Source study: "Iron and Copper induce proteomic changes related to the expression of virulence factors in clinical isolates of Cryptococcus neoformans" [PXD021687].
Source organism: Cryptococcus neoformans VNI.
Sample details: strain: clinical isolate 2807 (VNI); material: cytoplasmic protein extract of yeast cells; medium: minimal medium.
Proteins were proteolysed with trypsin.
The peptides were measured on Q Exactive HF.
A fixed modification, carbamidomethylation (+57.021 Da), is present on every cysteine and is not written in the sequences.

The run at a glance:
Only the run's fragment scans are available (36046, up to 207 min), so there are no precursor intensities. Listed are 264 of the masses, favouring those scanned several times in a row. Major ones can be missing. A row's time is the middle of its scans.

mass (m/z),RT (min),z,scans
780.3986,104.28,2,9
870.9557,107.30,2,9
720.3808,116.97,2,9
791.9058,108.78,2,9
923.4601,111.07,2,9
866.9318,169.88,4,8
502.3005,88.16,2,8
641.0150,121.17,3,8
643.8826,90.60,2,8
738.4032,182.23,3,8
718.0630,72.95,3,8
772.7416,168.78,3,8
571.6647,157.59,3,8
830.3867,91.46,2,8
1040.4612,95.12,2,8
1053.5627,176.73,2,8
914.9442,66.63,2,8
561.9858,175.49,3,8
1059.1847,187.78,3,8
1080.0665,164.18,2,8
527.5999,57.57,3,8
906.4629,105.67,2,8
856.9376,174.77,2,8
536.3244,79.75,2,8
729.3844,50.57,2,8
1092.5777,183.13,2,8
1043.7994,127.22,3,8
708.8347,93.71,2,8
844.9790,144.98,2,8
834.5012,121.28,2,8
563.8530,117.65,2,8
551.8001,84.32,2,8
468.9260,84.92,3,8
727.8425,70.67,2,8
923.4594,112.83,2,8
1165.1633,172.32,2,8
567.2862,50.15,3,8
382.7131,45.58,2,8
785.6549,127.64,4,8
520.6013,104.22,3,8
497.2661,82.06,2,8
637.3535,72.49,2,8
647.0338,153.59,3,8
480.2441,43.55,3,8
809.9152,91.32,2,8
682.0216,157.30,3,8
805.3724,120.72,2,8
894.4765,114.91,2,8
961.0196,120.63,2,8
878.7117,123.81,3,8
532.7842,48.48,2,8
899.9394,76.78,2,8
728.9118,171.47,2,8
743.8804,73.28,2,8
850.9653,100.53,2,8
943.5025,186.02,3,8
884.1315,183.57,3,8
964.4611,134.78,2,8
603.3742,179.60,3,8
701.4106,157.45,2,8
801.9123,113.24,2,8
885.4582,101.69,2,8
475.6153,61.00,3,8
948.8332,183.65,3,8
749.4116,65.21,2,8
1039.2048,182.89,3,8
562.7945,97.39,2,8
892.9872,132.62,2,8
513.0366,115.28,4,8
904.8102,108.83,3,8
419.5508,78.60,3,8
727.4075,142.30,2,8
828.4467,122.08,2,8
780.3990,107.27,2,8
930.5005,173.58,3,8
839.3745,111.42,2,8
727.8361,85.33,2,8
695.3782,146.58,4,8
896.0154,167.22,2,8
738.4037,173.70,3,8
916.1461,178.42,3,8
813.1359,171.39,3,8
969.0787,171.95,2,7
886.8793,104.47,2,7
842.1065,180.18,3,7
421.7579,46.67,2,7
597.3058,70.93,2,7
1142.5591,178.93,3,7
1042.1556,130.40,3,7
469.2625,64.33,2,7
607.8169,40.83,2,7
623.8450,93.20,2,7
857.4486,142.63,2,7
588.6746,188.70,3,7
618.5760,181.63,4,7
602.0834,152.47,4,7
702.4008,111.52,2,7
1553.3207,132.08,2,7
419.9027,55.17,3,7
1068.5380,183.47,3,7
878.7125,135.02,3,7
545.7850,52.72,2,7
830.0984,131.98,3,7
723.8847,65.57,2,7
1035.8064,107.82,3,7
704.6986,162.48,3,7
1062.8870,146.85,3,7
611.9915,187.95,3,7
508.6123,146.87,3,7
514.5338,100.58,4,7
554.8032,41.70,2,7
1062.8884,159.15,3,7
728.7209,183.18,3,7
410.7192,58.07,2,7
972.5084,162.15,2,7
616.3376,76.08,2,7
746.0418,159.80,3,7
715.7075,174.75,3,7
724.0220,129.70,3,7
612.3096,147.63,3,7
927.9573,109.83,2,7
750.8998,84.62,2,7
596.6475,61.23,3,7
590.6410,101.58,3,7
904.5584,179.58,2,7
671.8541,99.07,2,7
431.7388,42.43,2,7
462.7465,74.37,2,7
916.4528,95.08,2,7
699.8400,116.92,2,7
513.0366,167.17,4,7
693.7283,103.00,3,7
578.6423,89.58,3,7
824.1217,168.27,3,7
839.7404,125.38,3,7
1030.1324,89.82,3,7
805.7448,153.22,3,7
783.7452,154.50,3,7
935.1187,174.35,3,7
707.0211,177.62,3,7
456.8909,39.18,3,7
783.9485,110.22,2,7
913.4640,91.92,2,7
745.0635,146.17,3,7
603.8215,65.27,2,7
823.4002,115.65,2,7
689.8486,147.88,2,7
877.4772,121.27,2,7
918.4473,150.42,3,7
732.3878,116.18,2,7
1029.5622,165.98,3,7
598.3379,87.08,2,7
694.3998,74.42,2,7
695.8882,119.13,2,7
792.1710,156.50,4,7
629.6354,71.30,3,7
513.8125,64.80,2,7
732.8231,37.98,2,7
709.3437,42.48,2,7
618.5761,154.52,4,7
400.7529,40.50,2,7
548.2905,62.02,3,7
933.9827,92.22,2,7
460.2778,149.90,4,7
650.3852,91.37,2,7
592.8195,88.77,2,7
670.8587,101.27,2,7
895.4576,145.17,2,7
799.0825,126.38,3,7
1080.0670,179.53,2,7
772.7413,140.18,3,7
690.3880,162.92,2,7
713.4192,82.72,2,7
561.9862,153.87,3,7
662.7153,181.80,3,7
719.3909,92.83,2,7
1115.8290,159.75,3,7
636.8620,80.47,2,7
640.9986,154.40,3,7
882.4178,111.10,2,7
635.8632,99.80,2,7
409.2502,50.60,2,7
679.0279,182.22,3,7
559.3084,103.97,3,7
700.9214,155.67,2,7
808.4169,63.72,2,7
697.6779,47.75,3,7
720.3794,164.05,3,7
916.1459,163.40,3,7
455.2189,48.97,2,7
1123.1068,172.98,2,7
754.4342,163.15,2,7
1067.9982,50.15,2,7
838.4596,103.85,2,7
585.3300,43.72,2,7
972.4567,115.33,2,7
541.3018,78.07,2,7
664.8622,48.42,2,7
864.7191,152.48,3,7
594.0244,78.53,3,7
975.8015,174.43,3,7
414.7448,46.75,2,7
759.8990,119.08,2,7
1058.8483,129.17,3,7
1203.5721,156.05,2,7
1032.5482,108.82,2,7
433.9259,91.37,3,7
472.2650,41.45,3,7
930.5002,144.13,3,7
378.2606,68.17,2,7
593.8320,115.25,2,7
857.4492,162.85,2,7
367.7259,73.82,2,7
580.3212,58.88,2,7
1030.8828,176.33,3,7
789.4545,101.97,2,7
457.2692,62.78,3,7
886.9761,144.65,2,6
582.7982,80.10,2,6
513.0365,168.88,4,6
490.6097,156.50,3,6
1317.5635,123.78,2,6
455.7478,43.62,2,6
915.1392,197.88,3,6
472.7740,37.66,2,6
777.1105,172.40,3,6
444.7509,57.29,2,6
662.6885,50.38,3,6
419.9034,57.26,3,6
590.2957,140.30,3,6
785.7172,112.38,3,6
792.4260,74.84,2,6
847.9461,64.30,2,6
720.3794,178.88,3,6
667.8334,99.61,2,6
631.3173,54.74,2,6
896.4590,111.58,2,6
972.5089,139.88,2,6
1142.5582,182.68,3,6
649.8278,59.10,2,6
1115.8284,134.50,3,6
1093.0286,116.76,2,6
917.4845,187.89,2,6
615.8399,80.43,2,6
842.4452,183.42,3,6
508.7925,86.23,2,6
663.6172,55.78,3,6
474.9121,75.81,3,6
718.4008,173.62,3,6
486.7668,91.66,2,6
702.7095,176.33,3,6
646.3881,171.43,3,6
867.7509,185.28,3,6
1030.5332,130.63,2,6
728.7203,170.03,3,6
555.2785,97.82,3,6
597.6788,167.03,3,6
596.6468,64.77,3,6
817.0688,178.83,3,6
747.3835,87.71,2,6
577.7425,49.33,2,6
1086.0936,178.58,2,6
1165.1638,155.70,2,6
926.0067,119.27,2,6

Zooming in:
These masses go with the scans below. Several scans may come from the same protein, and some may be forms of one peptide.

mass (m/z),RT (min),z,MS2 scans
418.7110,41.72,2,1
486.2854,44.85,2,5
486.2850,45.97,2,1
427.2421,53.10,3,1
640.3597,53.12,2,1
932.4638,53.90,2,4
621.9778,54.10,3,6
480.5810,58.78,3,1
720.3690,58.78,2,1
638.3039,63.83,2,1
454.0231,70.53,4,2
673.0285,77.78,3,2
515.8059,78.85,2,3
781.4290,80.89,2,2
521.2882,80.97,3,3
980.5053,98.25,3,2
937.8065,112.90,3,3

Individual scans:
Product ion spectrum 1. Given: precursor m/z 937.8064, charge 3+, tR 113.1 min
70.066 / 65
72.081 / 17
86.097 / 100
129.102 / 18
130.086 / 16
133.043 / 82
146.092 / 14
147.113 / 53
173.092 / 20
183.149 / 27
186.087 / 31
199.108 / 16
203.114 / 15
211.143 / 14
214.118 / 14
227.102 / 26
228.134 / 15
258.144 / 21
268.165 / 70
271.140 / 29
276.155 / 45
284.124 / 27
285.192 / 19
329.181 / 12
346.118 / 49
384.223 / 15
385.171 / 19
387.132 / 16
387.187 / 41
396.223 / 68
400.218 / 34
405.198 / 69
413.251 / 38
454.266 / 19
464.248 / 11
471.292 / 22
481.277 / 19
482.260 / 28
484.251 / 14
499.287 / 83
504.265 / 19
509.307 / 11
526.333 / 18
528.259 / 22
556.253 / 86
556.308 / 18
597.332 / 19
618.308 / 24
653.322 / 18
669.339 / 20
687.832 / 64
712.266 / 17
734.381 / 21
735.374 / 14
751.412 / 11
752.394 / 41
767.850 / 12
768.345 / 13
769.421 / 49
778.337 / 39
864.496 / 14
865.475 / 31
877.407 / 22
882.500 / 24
Peak annotations: {"y1": 147.113, "y2": 276.155, "y3": 405.198, "y4": 504.265, "y5": 618.308, "y6": 778.337, "y7": 877.407, "y12 2+": 687.832, "y13 2+": 767.850, "b2": 173.092, "b4": 400.218, "b5": 499.287, "b6": 556.308, "b8": 769.421, "b9": 882.500, "y1-H2O": 129.102, "y1-NH3": 130.086, "y2-H2O": 258.144, "y3-H2O": 387.187, "b3-H2O": 268.165, "b5-H2O": 481.277, "b5-NH3": 482.260, "b7-NH3": 653.322, "b8-H2O": 751.412, "b8-NH3": 752.394, "b9-H2O": 864.496, "b9-NH3": 865.475, "a5": 471.292, "int(LP-CO)": 183.149, "int(GQ)": 186.087, "int(PE-CO)": 199.108, "int(LP)": 211.143, "int(NV)": 214.118, "int(PE)": 227.102, "int(LN)": 228.134, "int(NVG)": 271.140, "int(PEG)": 284.124, "int(TLN)": 329.181, "int(GQC)": 346.118, "int(LNVG)": 384.223, "int(PEGT)": 385.171, "int(CPE)": 387.132, "int(PIGQ)": 396.223, "int(PIGQC)": 556.253, "immonium P": 70.066, "immonium V": 72.081, "immonium L/I": 86.097, "immonium C(cam)": 133.043, "y13 2+ iso1": 768.345}
Leading candidate: ATLNVGNVLPIGQCPEGTIVCNVEEK
Confidence: secure
Other possibilities: n/a

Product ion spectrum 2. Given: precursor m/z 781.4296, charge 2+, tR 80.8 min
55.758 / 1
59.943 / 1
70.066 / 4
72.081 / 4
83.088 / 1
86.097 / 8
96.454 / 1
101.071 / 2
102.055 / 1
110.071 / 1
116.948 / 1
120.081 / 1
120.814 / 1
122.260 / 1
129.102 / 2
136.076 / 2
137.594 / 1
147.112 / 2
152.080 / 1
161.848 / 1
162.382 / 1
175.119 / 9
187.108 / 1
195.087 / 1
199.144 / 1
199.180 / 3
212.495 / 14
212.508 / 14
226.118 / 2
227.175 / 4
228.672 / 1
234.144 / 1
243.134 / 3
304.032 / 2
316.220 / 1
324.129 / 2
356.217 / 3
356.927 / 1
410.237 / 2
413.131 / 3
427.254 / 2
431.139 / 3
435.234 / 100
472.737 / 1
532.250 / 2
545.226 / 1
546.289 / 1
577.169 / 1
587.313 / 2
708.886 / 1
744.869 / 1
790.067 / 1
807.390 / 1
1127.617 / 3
Peak annotations: {"y1": 175.119, "y3": 435.234, "b3": 226.118, "b5": 410.237, "b11": 1127.617, "y4-H2O": 532.250, "y12-NH3 2+": 708.886, "a2": 101.071, "int(VV)": 199.144, "immonium P": 70.066, "immonium V": 72.081, "immonium L/I": 86.097, "immonium F": 120.081, "immonium Y": 136.076}
Leading candidate: GAPLATVVFRDPYR
Confidence: probable
Other possibilities: n/a

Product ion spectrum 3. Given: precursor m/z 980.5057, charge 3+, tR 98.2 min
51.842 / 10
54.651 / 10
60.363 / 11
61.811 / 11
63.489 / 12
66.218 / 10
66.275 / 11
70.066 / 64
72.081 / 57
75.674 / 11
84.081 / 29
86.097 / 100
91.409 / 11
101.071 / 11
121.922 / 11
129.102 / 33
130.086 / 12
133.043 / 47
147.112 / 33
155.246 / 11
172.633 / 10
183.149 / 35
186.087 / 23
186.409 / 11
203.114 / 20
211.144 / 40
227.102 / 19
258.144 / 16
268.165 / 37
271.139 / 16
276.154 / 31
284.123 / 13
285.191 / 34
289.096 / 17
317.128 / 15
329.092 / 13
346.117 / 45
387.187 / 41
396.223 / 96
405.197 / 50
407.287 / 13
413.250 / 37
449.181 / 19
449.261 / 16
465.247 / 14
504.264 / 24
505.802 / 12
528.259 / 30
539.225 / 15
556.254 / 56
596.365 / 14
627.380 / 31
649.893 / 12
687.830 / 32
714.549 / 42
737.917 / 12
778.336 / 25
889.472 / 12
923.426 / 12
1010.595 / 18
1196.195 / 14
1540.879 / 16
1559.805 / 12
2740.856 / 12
Compared with scan 1, the neutral mass is about 128.10 Da heavier. The peaks in common include that scan's y1, y2, y3, y4, y6 and y12 2+. Moved by the same mass: that scan's b5 to 627.380 (b6 here), b9 to 1010.595 (b10 here).
Peak annotations: {"y1": 147.112, "y2": 276.154, "y3": 405.197, "y4": 504.264, "y6": 778.336, "y12 2+": 687.830, "b6": 627.380, "b9 2+": 449.261, "b10": 1010.595, "b10 2+": 505.802, "y1-H2O": 129.102, "y1-NH3": 130.086, "y2-H2O": 258.144, "y3-H2O": 387.187, "int(PIG)": 268.165, "int(NVG)": 271.139, "int(PEG)": 284.123, "int(GQC)": 346.117, "int(PIGQ)": 396.223, "int(PIGQC)": 556.254, "immonium P": 70.066, "immonium V": 72.081, "immonium K-NH3": 84.081, "immonium L/I": 86.097, "immonium Q": 101.071, "immonium C(cam)": 133.043}
Leading candidate: KATLNVGNVLPIGQCPEGTIVCNVEEK
Confidence: probable
Other possibilities: n/a

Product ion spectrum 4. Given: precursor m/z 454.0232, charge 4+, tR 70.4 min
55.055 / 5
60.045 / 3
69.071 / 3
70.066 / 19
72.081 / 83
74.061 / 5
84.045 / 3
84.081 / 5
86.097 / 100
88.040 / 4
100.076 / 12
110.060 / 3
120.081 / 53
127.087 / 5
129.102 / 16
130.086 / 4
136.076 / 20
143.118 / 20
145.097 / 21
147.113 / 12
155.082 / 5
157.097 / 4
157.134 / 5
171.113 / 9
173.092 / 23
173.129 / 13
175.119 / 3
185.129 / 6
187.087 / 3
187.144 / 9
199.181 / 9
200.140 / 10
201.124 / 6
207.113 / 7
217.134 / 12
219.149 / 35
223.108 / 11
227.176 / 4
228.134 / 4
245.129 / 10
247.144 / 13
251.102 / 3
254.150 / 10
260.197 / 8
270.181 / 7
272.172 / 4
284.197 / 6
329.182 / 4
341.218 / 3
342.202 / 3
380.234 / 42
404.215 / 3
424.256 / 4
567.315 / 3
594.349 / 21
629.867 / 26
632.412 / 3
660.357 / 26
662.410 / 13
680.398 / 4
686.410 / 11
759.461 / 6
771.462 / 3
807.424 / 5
Peak annotations: {"y1": 147.113, "y1 2+": 74.061, "y2": 260.197, "y5": 632.412, "y11 2+": 594.349, "y12 2+": 629.867, "y13 2+": 686.410, "y15 2+": 771.462, "b2": 173.092, "b4": 329.182, "y1-H2O": 129.102, "y1-NH3": 130.086, "b2-H2O": 155.082, "b3-H2O": 254.150, "b5-H2O": 424.256, "a2": 145.097, "int(GI-CO)": 143.118, "int(VG)": 157.097, "int(IA-CO)": 157.134, "int(GI)": 171.113, "int(TV-CO)": 173.129, "int(IA)": 185.129, "int(II-CO)": 199.181, "int(TV)": 201.124, "int(PF-CO)": 217.134, "int(II)": 227.176, "int(PF)": 245.129, "int(VGI)": 270.181, "int(GII)": 284.197, "immonium P": 70.066, "immonium V": 72.081, "immonium K-NH3": 84.081, "immonium L/I": 86.097, "immonium D": 88.040, "immonium F": 120.081}
Leading candidate: ATVGIIAGGGRIDKPFLK
Confidence: secure
Other possibilities: n/a

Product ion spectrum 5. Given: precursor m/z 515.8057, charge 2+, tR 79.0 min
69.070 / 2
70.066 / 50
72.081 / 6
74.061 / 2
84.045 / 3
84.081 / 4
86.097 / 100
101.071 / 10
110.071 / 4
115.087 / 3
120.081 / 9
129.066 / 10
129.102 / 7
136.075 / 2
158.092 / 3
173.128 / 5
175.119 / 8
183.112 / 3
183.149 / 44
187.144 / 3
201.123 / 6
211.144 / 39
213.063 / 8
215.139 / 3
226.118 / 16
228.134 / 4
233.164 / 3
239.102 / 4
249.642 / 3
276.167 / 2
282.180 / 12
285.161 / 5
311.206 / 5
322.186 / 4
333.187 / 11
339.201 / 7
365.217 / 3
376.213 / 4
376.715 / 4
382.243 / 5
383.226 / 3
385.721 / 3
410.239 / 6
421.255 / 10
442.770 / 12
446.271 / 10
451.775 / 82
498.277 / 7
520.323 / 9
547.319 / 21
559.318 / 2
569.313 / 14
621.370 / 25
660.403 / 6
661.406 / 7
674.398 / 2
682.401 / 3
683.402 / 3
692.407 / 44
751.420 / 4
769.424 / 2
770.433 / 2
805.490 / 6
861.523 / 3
Against scan 2, this peptide measures about 531.25 Da lighter. Shared peaks include scan 2's b3, b5 and y1.
Peak annotations: {"y1": 175.119, "y2": 322.186, "y3": 421.255, "y4": 520.323, "y5": 621.370, "y6": 692.407, "y7": 805.490, "y8 2+": 451.775, "b2": 129.066, "b3": 226.118, "b4": 339.201, "b5": 410.239, "y1-NH3": 158.092, "y6-H2O": 674.398, "y8-H2O 2+": 442.770, "a2": 101.071, "a4": 311.206, "a5": 382.243, "int(TV-CO)": 173.128, "int(TV-H2O)": 183.112, "int(PL-CO)": 183.149, "int(TV)": 201.123, "int(PL)": 211.144, "int(APL)": 282.180, "int(PLAT)": 383.226, "immonium P": 70.066, "immonium V": 72.081, "immonium T": 74.061, "immonium L/I": 86.097, "immonium F": 120.081}
Leading candidate: GAPLATVVFR
Confidence: secure
Other possibilities: n/a
Another precursor seems to contribute: RVNQAISLLTIGTR [z=3] - y2 276.167, y3 333.187, y4 446.271, b4 498.277, y5 547.319, b5 569.313, y6 660.403, b6 682.401, b7 769.424

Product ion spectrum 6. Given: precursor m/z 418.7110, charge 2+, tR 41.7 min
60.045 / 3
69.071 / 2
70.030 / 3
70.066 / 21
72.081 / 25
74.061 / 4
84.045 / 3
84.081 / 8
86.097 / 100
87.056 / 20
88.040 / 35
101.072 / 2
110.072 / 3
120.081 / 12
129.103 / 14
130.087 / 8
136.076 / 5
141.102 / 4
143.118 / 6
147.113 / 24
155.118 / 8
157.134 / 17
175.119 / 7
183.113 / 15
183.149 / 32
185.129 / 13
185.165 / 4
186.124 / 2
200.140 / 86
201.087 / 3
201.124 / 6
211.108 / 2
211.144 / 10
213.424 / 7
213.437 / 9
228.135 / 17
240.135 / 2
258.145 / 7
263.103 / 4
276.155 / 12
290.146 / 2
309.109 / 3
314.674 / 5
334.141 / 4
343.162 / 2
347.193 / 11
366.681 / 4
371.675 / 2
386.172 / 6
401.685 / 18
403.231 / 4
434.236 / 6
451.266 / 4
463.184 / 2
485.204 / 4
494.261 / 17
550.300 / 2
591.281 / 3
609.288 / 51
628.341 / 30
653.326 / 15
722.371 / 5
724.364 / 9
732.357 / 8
Peak annotations: {"y1": 147.113, "y2": 276.155, "y3": 347.193, "y4": 494.261, "y5": 609.288, "y6": 722.371, "b2": 228.135, "b3": 343.162, "y1-H2O": 129.103, "y1-NH3": 130.087, "y2-H2O": 258.145, "y5-H2O": 591.281, "b2-NH3": 211.108, "a1": 87.056, "a2": 200.140, "int(AE)": 201.087, "int(DF)": 263.103, "int(DFA)": 334.141, "int(DFAE)": 463.184, "immonium E-H2O": 84.045, "immonium K-NH3": 84.081, "immonium L/I": 86.097, "immonium D": 88.040, "immonium F": 120.081}
Leading candidate: NLDFAEK
Confidence: secure
Other possibilities: n/a

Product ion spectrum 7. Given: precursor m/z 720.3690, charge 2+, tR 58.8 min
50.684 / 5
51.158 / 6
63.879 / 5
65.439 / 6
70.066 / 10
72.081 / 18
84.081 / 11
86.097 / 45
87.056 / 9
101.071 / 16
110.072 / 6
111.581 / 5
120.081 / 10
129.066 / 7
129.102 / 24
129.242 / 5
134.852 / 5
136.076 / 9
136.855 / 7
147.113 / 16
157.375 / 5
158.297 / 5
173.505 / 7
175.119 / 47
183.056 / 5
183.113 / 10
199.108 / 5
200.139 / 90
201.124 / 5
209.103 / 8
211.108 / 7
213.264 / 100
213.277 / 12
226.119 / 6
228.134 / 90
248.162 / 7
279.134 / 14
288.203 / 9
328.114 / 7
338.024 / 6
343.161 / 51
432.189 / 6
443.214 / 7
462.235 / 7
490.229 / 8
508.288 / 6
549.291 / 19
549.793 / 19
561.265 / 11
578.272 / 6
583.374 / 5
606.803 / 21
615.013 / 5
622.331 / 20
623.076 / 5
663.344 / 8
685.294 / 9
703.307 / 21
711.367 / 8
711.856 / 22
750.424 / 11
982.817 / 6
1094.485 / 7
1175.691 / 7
Compared with scan 6, this peptide measures about 603.32 Da heavier. Recurring here: scan 6's b2 and b3. Shifted by that mass: that scan's y1 to 750.424 (y6 here).
Peak annotations: {"y1": 175.119, "y2": 288.203, "y4": 508.288, "y5": 622.331, "y6": 750.424, "y9 2+": 549.291, "y10 2+": 606.803, "y11 2+": 663.344, "b2": 228.134, "b3": 343.161, "b4": 490.229, "b5": 561.265, "b2-NH3": 211.108, "a1": 87.056, "a2": 200.139, "a4": 462.235, "prec-H2O 2+": 711.367, "prec-NH3 2+": 711.856, "immonium K-NH3": 84.081, "immonium L/I": 86.097, "immonium F": 120.081, "immonium Y": 136.076, "y9 2+ iso1": 549.793}
Leading candidate: NLDFAEKNGYIR
Confidence: secure
Other possibilities: n/a

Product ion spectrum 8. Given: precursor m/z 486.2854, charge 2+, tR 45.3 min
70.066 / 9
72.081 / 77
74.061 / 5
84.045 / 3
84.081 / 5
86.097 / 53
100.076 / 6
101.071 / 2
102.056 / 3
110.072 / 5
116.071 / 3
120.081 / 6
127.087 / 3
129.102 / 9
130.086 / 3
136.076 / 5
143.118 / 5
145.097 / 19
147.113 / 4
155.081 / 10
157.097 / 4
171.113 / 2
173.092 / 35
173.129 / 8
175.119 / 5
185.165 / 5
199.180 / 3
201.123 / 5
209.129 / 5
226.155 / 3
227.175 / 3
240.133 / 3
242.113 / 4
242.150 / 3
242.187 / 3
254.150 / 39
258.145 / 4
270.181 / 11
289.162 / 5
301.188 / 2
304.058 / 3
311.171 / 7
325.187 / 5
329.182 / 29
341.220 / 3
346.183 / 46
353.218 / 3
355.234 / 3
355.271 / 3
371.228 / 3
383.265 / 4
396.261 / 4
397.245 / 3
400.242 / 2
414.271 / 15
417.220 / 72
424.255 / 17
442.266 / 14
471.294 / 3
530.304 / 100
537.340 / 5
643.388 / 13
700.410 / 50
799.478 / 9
Peak annotations: {"y1": 175.119, "y3": 289.162, "y4": 346.183, "y5": 417.220, "y6": 530.304, "y7": 643.388, "y8": 700.410, "y9": 799.478, "y9 2+": 400.242, "b2": 173.092, "b4": 329.182, "b5": 442.266, "b2-H2O": 155.081, "b3-H2O": 254.150, "b4-H2O": 311.171, "b5-H2O": 424.255, "b6-H2O": 537.340, "a2": 145.097, "a4": 301.188, "a5": 414.271, "int(VG-CO)": 129.102, "int(GI-CO)": 143.118, "int(VG)": 157.097, "int(GI)": 171.113, "int(TV-CO)": 173.129, "int(II-CO)": 199.180, "int(TV)": 201.123, "int(II)": 227.175, "int(TVG-H2O)": 240.133, "int(IAG)": 242.150, "int(TVG)": 258.145, "int(VGI)": 270.181, "int(GIIA)": 355.234, "int(TVGI)": 371.228, "int(VGII)": 383.265, "immonium V": 72.081, "immonium T": 74.061, "immonium L/I": 86.097}
Leading candidate: ATVGIIAGGGR
Confidence: secure
Other possibilities: n/a

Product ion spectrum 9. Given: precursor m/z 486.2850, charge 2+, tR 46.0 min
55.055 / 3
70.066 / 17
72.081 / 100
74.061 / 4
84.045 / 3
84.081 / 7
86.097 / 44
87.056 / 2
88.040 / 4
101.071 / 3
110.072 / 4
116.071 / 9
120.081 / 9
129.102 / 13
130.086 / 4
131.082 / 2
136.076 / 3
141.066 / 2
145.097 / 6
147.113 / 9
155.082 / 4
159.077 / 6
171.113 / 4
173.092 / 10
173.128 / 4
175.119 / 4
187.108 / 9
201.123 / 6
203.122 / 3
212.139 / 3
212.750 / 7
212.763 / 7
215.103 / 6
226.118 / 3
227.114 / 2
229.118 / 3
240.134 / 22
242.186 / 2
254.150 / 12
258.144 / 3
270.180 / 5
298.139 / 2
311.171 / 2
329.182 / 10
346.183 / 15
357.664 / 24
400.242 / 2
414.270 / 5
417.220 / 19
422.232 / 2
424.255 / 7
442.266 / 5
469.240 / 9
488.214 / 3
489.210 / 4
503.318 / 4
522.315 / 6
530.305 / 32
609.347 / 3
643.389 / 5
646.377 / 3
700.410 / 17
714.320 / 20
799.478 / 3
The same precursor as scan 8. Recurring here: that scan's y1, y4, y5, y6, y7, y8, y9 and y9 2+.
Peak annotations: {"y1": 175.119, "y4": 346.183, "y5": 417.220, "y6": 530.305, "y7": 643.389, "y8": 700.410, "y9": 799.478, "y9 2+": 400.242, "b2": 173.092, "b4": 329.182, "b5": 442.266, "b2-H2O": 155.082, "b3-H2O": 254.150, "b4-H2O": 311.171, "b5-H2O": 424.255, "a2": 145.097, "a5": 414.270, "int(GI)": 171.113, "int(TV-CO)": 173.128, "int(TV)": 201.123, "int(TVG-H2O)": 240.134, "int(TVG)": 258.144, "int(VGI)": 270.180, "immonium V": 72.081, "immonium T": 74.061, "immonium L/I": 86.097}
Leading candidate: ATVGIIAGGGR
Confidence: secure
Other possibilities: n/a

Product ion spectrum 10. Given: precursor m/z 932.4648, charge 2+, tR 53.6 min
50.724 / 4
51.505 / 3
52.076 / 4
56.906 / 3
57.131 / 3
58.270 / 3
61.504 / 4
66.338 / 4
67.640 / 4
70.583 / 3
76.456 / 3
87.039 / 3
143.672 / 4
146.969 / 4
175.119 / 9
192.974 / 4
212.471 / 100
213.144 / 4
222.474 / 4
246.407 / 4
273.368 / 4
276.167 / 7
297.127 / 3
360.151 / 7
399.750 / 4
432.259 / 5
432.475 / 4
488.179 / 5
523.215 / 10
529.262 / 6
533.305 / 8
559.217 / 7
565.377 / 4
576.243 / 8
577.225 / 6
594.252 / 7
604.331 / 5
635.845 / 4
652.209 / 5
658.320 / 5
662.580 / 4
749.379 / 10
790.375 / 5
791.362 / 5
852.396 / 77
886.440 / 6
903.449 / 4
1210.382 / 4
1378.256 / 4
Peak annotations: {"y1": 175.119, "y2": 276.167, "y4": 432.259, "y5": 533.305, "y7": 749.379, "y8": 886.440, "y12 2+": 635.845, "b4": 360.151, "b5": 523.215, "b6": 594.252, "b6-H2O": 576.243, "b6-NH3": 577.225, "b8-H2O": 790.375, "b8-NH3": 791.362, "b9-H2O": 903.449}
Leading candidate: TSGNYATIIGHSETGVTR
Confidence: secure
Other possibilities: n/a

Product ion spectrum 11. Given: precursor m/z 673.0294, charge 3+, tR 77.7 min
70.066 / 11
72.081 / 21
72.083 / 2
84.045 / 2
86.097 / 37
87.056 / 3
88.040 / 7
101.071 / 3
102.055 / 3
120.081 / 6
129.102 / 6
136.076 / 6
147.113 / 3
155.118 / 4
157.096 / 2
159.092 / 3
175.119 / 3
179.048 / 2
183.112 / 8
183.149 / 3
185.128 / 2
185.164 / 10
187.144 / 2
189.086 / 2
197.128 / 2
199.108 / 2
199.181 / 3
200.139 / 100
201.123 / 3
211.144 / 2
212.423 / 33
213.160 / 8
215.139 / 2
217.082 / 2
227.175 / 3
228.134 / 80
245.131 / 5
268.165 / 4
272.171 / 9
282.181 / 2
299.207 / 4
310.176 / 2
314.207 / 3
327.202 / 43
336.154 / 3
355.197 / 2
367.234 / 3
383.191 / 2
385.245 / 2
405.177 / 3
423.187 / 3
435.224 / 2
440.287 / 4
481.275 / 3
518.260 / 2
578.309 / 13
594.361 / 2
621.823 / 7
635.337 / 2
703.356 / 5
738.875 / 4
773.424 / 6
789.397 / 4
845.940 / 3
Peak annotations: -
Leading candidate: none found

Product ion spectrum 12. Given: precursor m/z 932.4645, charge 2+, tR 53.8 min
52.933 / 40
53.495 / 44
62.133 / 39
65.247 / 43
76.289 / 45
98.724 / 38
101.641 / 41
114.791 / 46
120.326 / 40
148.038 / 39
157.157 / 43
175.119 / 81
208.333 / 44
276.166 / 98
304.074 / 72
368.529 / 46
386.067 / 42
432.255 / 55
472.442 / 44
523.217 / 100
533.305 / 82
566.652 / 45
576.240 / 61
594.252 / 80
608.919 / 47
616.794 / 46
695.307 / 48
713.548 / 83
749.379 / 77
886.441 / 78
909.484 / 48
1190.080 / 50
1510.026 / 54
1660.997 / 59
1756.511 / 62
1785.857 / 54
The same precursor as scan 10 and at about the same time. Shared peaks include scan 10's b5, b6, y1, y2, y4, y5, y7 and y8.
Peak annotations: {"y1": 175.119, "y2": 276.166, "y4": 432.255, "y5": 533.305, "y7": 749.379, "y8": 886.441, "b5": 523.217, "b6": 594.252, "b7": 695.307, "b6-H2O": 576.240}
Leading candidate: TSGNYATIIGHSETGVTR
Confidence: secure
Other possibilities: n/a

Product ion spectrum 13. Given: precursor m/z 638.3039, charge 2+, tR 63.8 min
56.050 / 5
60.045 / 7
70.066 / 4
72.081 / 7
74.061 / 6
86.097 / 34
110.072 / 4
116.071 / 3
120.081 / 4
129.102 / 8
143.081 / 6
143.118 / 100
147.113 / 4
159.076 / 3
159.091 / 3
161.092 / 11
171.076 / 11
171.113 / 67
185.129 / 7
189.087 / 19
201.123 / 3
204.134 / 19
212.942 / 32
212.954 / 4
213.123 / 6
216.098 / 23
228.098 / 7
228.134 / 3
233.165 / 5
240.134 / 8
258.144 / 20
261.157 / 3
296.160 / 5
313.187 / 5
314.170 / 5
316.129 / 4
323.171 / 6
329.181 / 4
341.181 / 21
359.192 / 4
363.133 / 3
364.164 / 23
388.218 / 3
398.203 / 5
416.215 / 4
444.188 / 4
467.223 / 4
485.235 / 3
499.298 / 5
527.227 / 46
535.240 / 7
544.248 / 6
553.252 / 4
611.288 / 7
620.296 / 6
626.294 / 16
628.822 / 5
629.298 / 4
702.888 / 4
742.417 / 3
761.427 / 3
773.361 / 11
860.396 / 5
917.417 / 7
Peak annotations: {"y1": 147.113, "y2": 204.134, "y3": 364.164, "y4": 527.227, "y5": 626.294, "y6": 773.361, "y7": 860.396, "y8": 917.417, "y10 2+": 553.252, "b2": 171.113, "b3": 258.144, "b4": 359.192, "b5": 416.215, "y1-H2O": 129.102, "y10-H2O 2+": 544.248, "b3-H2O": 240.134, "b4-H2O": 341.181, "b5-H2O": 398.203, "b6-H2O": 485.235, "a2": 143.118, "a5": 388.218, "prec-H2O 2+": 629.298, "int(TG)": 159.076, "int(ST-CO)": 161.092, "int(ST-H2O)": 171.076, "int(ST)": 189.087, "int(LS)": 201.123, "immonium S": 60.045, "immonium V": 72.081, "immonium T": 74.061, "immonium L/I": 86.097, "immonium F": 120.081}
Leading candidate: GLSTGSFVYCGK
Confidence: secure
Other possibilities: n/a

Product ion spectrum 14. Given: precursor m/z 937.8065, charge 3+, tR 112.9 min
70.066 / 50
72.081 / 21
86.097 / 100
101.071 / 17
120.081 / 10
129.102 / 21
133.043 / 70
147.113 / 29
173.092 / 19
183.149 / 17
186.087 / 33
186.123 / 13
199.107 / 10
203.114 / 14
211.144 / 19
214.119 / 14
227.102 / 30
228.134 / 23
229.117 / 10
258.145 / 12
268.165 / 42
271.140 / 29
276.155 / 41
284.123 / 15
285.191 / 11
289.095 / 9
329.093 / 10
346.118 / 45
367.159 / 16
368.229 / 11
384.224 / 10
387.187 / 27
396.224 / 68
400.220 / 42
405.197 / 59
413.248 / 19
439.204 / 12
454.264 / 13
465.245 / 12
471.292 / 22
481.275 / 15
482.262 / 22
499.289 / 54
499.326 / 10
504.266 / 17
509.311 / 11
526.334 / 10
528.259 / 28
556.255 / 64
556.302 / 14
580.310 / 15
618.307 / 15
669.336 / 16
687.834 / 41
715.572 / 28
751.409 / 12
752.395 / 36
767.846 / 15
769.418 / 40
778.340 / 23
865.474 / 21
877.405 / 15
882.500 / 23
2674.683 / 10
Same precursor as scan 1 and at about the same time. The peaks in common include that scan's y2, y3, y4, y5, y6, y7, y12 2+ and y13 2+.
Peak annotations: {"y1": 147.113, "y2": 276.155, "y3": 405.197, "y4": 504.266, "y5": 618.307, "y6": 778.340, "y7": 877.405, "y7 2+": 439.204, "y12 2+": 687.834, "y13 2+": 767.846, "b2": 173.092, "b4": 400.220, "b5": 499.289, "b6": 556.302, "b8": 769.418, "b9": 882.500, "y1-H2O": 129.102, "y2-H2O": 258.145, "y3-H2O": 387.187, "b3-H2O": 268.165, "b5-H2O": 481.275, "b5-NH3": 482.262, "b8-H2O": 751.409, "b8-NH3": 752.395, "b9-NH3": 865.474, "a5": 471.292, "int(LP-CO)": 183.149, "int(GQ)": 186.087, "int(NV-CO)": 186.123, "int(PE-CO)": 199.107, "int(LP)": 211.144, "int(NV)": 214.119, "int(PE)": 227.102, "int(LN)": 228.134, "int(VE)": 229.117, "int(NVG)": 271.140, "int(PEG)": 284.123, "int(QC)": 289.095, "int(GQC)": 346.118, "int(LNVG)": 384.224, "int(PIGQ)": 396.224, "int(PIGQC)": 556.255, "immonium P": 70.066, "immonium V": 72.081, "immonium L/I": 86.097, "immonium Q": 101.071, "immonium C(cam)": 133.043}
Leading candidate: ATLNVGNVLPIGQCPEGTIVCNVEEK
Confidence: secure
Other possibilities: n/a

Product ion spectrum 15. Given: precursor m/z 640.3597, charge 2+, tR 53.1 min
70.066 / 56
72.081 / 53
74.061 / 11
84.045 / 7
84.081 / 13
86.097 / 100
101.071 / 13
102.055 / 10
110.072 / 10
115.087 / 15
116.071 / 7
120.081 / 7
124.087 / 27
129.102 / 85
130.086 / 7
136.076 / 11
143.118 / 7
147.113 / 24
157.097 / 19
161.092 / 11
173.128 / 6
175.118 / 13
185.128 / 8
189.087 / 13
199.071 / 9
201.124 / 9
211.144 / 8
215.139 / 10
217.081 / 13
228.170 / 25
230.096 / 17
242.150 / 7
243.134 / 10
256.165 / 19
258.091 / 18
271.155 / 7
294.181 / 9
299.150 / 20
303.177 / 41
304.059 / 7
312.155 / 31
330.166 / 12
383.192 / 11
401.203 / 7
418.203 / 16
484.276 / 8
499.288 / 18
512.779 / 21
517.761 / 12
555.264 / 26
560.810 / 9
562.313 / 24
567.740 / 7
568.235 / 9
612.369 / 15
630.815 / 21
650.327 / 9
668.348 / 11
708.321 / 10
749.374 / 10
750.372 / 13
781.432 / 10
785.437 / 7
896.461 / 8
Peak annotations: {"y1": 175.118, "y3": 303.177, "y4": 418.203, "y5": 555.264, "y6": 668.348, "y7": 781.432, "y8": 896.461, "y9 2+": 512.779, "y10 2+": 562.313, "b2": 157.097, "b3": 256.165, "b5": 499.288, "b6": 612.369, "a2": 129.102, "a3": 228.170, "immonium V": 72.081, "immonium K-NH3": 84.081, "immonium L/I": 86.097, "immonium H": 110.072}
Leading candidate: GVVKDIIHDAGR
Confidence: secure
Other possibilities: n/a

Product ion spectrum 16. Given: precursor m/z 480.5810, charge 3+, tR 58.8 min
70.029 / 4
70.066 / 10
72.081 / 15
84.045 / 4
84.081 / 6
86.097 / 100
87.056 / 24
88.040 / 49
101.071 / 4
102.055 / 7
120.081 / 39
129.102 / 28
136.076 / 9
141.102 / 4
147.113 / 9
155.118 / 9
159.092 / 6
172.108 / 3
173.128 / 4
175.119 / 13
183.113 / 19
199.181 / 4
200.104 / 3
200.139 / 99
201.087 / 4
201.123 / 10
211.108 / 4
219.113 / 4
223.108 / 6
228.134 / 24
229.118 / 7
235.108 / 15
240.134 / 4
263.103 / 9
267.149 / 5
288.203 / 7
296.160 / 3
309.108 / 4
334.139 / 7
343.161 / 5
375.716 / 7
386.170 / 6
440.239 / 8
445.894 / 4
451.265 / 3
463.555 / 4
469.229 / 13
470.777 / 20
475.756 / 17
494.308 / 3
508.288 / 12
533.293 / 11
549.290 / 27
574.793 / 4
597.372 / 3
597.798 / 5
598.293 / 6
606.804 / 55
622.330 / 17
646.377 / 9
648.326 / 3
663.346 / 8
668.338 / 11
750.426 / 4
The same neutral mass as scan 7, in a different charge state and at about the same time. The peaks in common include that scan's y1, y2, y4, y5, y6, y9 2+, y10 2+ and y11 2+.
Peak annotations: {"y1": 175.119, "y2": 288.203, "y3": 451.265, "y4": 508.288, "y5": 622.330, "y6": 750.426, "y6 2+": 375.716, "y7 2+": 440.239, "y8 2+": 475.756, "y9 2+": 549.290, "y10 2+": 606.804, "y11 2+": 663.346, "b2": 228.134, "b3": 343.161, "y10-H2O 2+": 597.798, "y10-NH3 2+": 598.293, "b2-NH3": 211.108, "a1": 87.056, "a2": 200.139, "int(AE)": 201.087, "int(LD-CO)": 201.123, "int(FA)": 219.113, "int(LD)": 229.118, "int(DF-CO)": 235.108, "int(DF)": 263.103, "int(DFA)": 334.139, "immonium E-H2O": 84.045, "immonium K-NH3": 84.081, "immonium L/I": 86.097, "immonium D": 88.040, "immonium E": 102.055, "immonium F": 120.081, "immonium Y": 136.076}
Leading candidate: NLDFAEKNGYIR
Confidence: secure
Other possibilities: n/a

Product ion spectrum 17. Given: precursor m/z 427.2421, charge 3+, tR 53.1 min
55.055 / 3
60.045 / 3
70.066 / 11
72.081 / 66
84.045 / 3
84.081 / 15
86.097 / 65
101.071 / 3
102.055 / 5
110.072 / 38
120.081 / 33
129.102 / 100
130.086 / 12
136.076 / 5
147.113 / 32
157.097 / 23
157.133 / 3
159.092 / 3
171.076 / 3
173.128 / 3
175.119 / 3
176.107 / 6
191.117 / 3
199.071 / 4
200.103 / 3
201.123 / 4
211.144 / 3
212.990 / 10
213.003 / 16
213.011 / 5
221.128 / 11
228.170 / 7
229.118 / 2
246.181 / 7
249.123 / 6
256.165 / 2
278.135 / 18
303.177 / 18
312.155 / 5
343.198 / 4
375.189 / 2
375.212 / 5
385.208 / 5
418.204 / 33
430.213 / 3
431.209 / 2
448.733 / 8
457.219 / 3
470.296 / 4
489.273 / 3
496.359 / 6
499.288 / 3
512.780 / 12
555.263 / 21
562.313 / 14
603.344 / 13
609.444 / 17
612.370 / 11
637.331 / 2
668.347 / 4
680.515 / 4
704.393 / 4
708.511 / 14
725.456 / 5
Same neutral mass as scan 15, at another charge and at about the same time. The peaks in common include that scan's b6, y1, y3, y4, y5, y6, y9 2+ and y10 2+.
Peak annotations: {"y1": 175.119, "y3": 303.177, "y4": 418.204, "y5": 555.263, "y5 2+": 278.135, "y6": 668.347, "y8 2+": 448.733, "y9 2+": 512.780, "y10 2+": 562.313, "y10 3+": 375.212, "b2": 157.097, "b3": 256.165, "b5": 499.288, "b6": 612.370, "b7": 725.456, "b9 2+": 489.273, "a2": 129.102, "a3": 228.170, "int(DI-CO)": 201.123, "int(DI)": 229.118, "int(VKD)": 343.198, "int(KDII)": 470.296, "immonium V": 72.081, "immonium K-NH3": 84.081, "immonium L/I": 86.097, "immonium H": 110.072}
Leading candidate: GVVKDIIHDAGR
Confidence: secure
Other possibilities: n/a

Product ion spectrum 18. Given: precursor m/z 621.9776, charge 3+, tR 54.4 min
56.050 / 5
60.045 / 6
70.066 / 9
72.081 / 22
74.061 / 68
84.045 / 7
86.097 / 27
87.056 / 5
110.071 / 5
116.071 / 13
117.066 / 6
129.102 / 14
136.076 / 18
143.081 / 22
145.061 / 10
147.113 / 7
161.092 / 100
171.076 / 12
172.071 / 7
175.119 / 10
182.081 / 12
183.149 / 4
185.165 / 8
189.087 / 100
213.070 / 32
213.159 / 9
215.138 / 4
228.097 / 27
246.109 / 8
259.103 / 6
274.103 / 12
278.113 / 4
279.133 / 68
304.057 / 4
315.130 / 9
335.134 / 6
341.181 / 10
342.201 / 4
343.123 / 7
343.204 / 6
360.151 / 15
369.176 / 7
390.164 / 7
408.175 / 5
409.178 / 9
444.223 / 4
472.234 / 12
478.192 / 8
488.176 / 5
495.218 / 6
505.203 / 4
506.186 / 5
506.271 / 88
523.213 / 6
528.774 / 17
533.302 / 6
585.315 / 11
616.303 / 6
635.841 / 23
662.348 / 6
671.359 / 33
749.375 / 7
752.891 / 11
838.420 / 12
Same neutral mass as scan 12, in a different charge state. Recurring here: that scan's b5, y1, y5 and y7.
Peak annotations: {"y1": 175.119, "y5": 533.302, "y6": 662.348, "y7": 749.375, "y9 2+": 472.234, "y10 2+": 528.774, "y11 2+": 585.315, "y12 2+": 635.841, "y13 2+": 671.359, "y14 2+": 752.891, "y16 2+": 838.420, "b2": 189.087, "b3": 246.109, "b4": 360.151, "b5": 523.213, "b2-H2O": 171.076, "b3-H2O": 228.097, "b4-NH3": 343.123, "b5-H2O": 505.203, "b5-NH3": 506.186, "a1": 74.061, "a2": 161.092, "a5": 495.218, "prec-NH3 3+": 616.303, "int(SG-CO)": 117.066, "int(SG)": 145.061, "int(GN)": 172.071, "int(TI)": 215.138, "int(SGN)": 259.103, "int(NY)": 278.113, "int(GNY)": 335.134, "immonium S": 60.045, "immonium V": 72.081, "immonium E-H2O": 84.045, "immonium L/I": 86.097, "immonium N": 87.056, "immonium H": 110.071, "immonium Y": 136.076}
Leading candidate: TSGNYATIIGHSETGVTR
Confidence: secure
Other possibilities: n/a

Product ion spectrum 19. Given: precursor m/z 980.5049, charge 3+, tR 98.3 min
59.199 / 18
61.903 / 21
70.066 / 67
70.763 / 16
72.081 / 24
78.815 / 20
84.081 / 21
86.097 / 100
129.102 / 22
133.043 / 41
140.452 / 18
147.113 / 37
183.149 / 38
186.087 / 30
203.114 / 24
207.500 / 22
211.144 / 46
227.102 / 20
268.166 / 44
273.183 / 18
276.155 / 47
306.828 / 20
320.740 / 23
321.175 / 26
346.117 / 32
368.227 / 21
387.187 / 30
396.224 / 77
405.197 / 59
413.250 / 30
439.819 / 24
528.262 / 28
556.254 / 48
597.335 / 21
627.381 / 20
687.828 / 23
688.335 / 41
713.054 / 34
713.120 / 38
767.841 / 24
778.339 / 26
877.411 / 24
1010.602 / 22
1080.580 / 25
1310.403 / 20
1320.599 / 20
Same precursor as scan 3 and at about the same time. The peaks in common include that scan's b6, b10, y1, y2, y3, y6 and y12 2+.
Peak annotations: {"y1": 147.113, "y2": 276.155, "y3": 405.197, "y6": 778.339, "y7": 877.411, "y12 2+": 687.828, "y13 2+": 767.841, "b6": 627.381, "b10": 1010.602, "y1-H2O": 129.102, "y3-H2O": 387.187, "int(PIG)": 268.166, "int(GQC)": 346.117, "int(PIGQ)": 396.224, "int(PIGQC)": 556.254, "immonium P": 70.066, "immonium V": 72.081, "immonium K-NH3": 84.081, "immonium L/I": 86.097, "immonium C(cam)": 133.043}
Leading candidate: KATLNVGNVLPIGQCPEGTIVCNVEEK
Confidence: probable
Other possibilities: n/a

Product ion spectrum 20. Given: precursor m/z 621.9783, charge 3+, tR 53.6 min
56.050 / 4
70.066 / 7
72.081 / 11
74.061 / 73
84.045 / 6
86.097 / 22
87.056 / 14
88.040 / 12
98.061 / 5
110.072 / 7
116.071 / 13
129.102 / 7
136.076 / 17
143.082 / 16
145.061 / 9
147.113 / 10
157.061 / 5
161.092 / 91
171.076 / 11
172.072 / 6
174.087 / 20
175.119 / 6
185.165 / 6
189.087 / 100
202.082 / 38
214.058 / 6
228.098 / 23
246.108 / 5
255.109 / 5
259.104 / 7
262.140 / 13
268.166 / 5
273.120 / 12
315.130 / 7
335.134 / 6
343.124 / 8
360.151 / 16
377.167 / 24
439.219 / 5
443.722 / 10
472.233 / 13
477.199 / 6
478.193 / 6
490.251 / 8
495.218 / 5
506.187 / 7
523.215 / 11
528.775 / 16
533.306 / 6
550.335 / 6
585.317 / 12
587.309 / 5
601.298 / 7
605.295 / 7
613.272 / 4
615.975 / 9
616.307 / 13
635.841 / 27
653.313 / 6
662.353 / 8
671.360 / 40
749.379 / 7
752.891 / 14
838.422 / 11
Same neutral mass as scan 12, in a different charge state and at about the same time. Recurring here: that scan's b5, y1, y5 and y7.
Peak annotations: {"y1": 175.119, "y5": 533.306, "y6": 662.353, "y7": 749.379, "y8 2+": 443.722, "y9 2+": 472.233, "y10 2+": 528.775, "y11 2+": 585.317, "y12 2+": 635.841, "y13 2+": 671.360, "y14 2+": 752.891, "y16 2+": 838.422, "b2": 189.087, "b3": 246.108, "b4": 360.151, "b5": 523.215, "b2-H2O": 171.076, "b3-H2O": 228.098, "b4-NH3": 343.124, "b5-NH3": 506.187, "a1": 74.061, "a2": 161.092, "a5": 495.218, "prec-H2O 3+": 615.975, "prec-NH3 3+": 616.307, "int(SG)": 145.061, "int(GN)": 172.072, "int(SGN)": 259.104, "int(GNY)": 335.134, "immonium V": 72.081, "immonium E-H2O": 84.045, "immonium L/I": 86.097, "immonium N": 87.056, "immonium H": 110.072, "immonium Y": 136.076}
Leading candidate: TSGNYATIIGHSETGVTR
Confidence: secure
Other possibilities: n/a

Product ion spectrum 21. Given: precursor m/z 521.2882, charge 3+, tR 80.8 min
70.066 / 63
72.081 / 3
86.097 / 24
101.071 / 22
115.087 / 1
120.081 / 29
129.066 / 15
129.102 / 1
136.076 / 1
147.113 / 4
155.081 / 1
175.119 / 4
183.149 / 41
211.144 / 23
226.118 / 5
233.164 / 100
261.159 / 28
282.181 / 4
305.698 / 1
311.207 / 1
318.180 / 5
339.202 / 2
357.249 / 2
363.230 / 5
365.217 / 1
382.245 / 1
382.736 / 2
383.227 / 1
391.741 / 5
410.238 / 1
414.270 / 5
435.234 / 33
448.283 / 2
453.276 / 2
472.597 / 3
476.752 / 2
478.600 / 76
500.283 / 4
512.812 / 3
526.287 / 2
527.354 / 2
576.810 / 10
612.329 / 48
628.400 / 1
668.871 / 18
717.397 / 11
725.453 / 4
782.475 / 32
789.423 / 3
Same neutral mass as scan 2, at another charge and at about the same time. Recurring here: scan 2's b3, b5, y1 and y3.
Peak annotations: {"y1": 175.119, "y3": 435.234, "y7 2+": 476.752, "y8 2+": 526.287, "y9 2+": 576.810, "y10 2+": 612.329, "y11 2+": 668.871, "y12 2+": 717.397, "y12 3+": 478.600, "b2": 129.066, "b3": 226.118, "b4": 339.202, "b5": 410.238, "a2": 101.071, "a4": 311.207, "a5": 382.245, "int(PL-CO)": 183.149, "int(PL)": 211.144, "int(APL)": 282.181, "int(PLAT)": 383.227, "immonium P": 70.066, "immonium V": 72.081, "immonium L/I": 86.097, "immonium F": 120.081, "immonium Y": 136.076}
Leading candidate: GAPLATVVFRDPYR
Confidence: secure
Other possibilities: n/a

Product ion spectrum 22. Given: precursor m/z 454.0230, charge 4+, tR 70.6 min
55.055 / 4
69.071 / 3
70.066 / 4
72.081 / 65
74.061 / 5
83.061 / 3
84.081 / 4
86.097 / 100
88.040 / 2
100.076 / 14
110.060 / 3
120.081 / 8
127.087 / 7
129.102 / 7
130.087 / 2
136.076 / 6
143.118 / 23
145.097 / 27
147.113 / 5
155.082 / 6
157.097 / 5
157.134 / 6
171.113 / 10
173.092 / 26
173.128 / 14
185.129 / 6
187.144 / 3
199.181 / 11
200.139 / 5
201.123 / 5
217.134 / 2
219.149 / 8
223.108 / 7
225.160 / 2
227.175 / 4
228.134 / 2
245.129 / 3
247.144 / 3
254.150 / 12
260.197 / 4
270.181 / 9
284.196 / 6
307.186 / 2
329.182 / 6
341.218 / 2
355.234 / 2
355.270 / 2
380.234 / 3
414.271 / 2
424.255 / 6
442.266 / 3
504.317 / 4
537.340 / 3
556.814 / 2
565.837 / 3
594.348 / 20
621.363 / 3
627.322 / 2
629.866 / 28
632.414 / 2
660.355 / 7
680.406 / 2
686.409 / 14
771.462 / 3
Same precursor as scan 4 and at about the same time. Recurring here: that scan's y1, y1 2+, y2, y5, y11 2+, y12 2+, y13 2+ and y15 2+.
Peak annotations: {"y1": 147.113, "y1 2+": 74.061, "y2": 260.197, "y4": 504.317, "y5": 632.414, "y10 2+": 565.837, "y11 2+": 594.348, "y12 2+": 629.866, "y13 2+": 686.409, "y15 2+": 771.462, "b2": 173.092, "b4": 329.182, "b5": 442.266, "y1-H2O": 129.102, "y1-NH3": 130.087, "b2-H2O": 155.082, "b3-H2O": 254.150, "b5-H2O": 424.255, "b6-H2O": 537.340, "a2": 145.097, "a5": 414.271, "int(GI-CO)": 143.118, "int(VG)": 157.097, "int(IA-CO)": 157.134, "int(GI)": 171.113, "int(TV-CO)": 173.128, "int(IA)": 185.129, "int(II-CO)": 199.181, "int(TV)": 201.123, "int(PF-CO)": 217.134, "int(II)": 227.175, "int(PF)": 245.129, "int(VGI)": 270.181, "int(GII)": 284.196, "int(GIIA)": 355.234, "immonium P": 70.066, "immonium V": 72.081, "immonium K-NH3": 84.081, "immonium L/I": 86.097, "immonium D": 88.040, "immonium F": 120.081}
Leading candidate: ATVGIIAGGGRIDKPFLK
Confidence: secure
Other possibilities: n/a

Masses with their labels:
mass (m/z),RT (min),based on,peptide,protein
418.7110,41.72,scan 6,NLDFAEK,Large subunit ribosomal protein L8 (J9VJ71)
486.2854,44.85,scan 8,ATVGIIAGGGR,Large subunit ribosomal protein L8 (J9VJ71)
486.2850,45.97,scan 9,ATVGIIAGGGR,Large subunit ribosomal protein L8 (J9VJ71)
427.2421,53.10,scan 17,GVVKDIIHDAGR,Large subunit ribosomal protein L8 (J9VJ71)
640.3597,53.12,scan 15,GVVKDIIHDAGR,Large subunit ribosomal protein L8 (J9VJ71)
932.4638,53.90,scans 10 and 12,TSGNYATIIGHSETGVTR,Large subunit ribosomal protein L8 (J9VJ71)
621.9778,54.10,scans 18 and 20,TSGNYATIIGHSETGVTR,Large subunit ribosomal protein L8 (J9VJ71)
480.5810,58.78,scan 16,NLDFAEKNGYIR,Large subunit ribosomal protein L8 (J9VJ71)
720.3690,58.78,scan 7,NLDFAEKNGYIR,Large subunit ribosomal protein L8 (J9VJ71)
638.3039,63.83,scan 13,GLSTGSFVYCGK,Large subunit ribosomal protein L8 (J9VJ71)
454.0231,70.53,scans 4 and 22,ATVGIIAGGGRIDKPFLK,Large subunit ribosomal protein L8 (J9VJ71)
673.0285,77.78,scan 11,unlabelled,-
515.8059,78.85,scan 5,GAPLATVVFR,Large subunit ribosomal protein L8 (J9VJ71)
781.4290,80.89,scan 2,GAPLATVVFRDPYR,Large subunit ribosomal protein L8 (J9VJ71)
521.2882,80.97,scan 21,GAPLATVVFRDPYR,Large subunit ribosomal protein L8 (J9VJ71)
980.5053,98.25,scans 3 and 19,KATLNVGNVLPIGQCPEGTIVCNVEEK,Large subunit ribosomal protein L8 (J9VJ71)
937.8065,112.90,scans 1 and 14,ATLNVGNVLPIGQCPEGTIVCNVEEK,Large subunit ribosomal protein L8 (J9VJ71)

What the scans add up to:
- Scans 1, 2, 3, 4, 5, 6, 7, 8, 9, 10, 12, 13, 14, 15, 16, 17, 18, 19, 20, 21 and 22: 11 peptides of Large subunit ribosomal protein L8 (CNAG_05232, J9VJ71). These scans cover residues 30-67, 80-118, 128-145 and 162-179 of its 255 residues.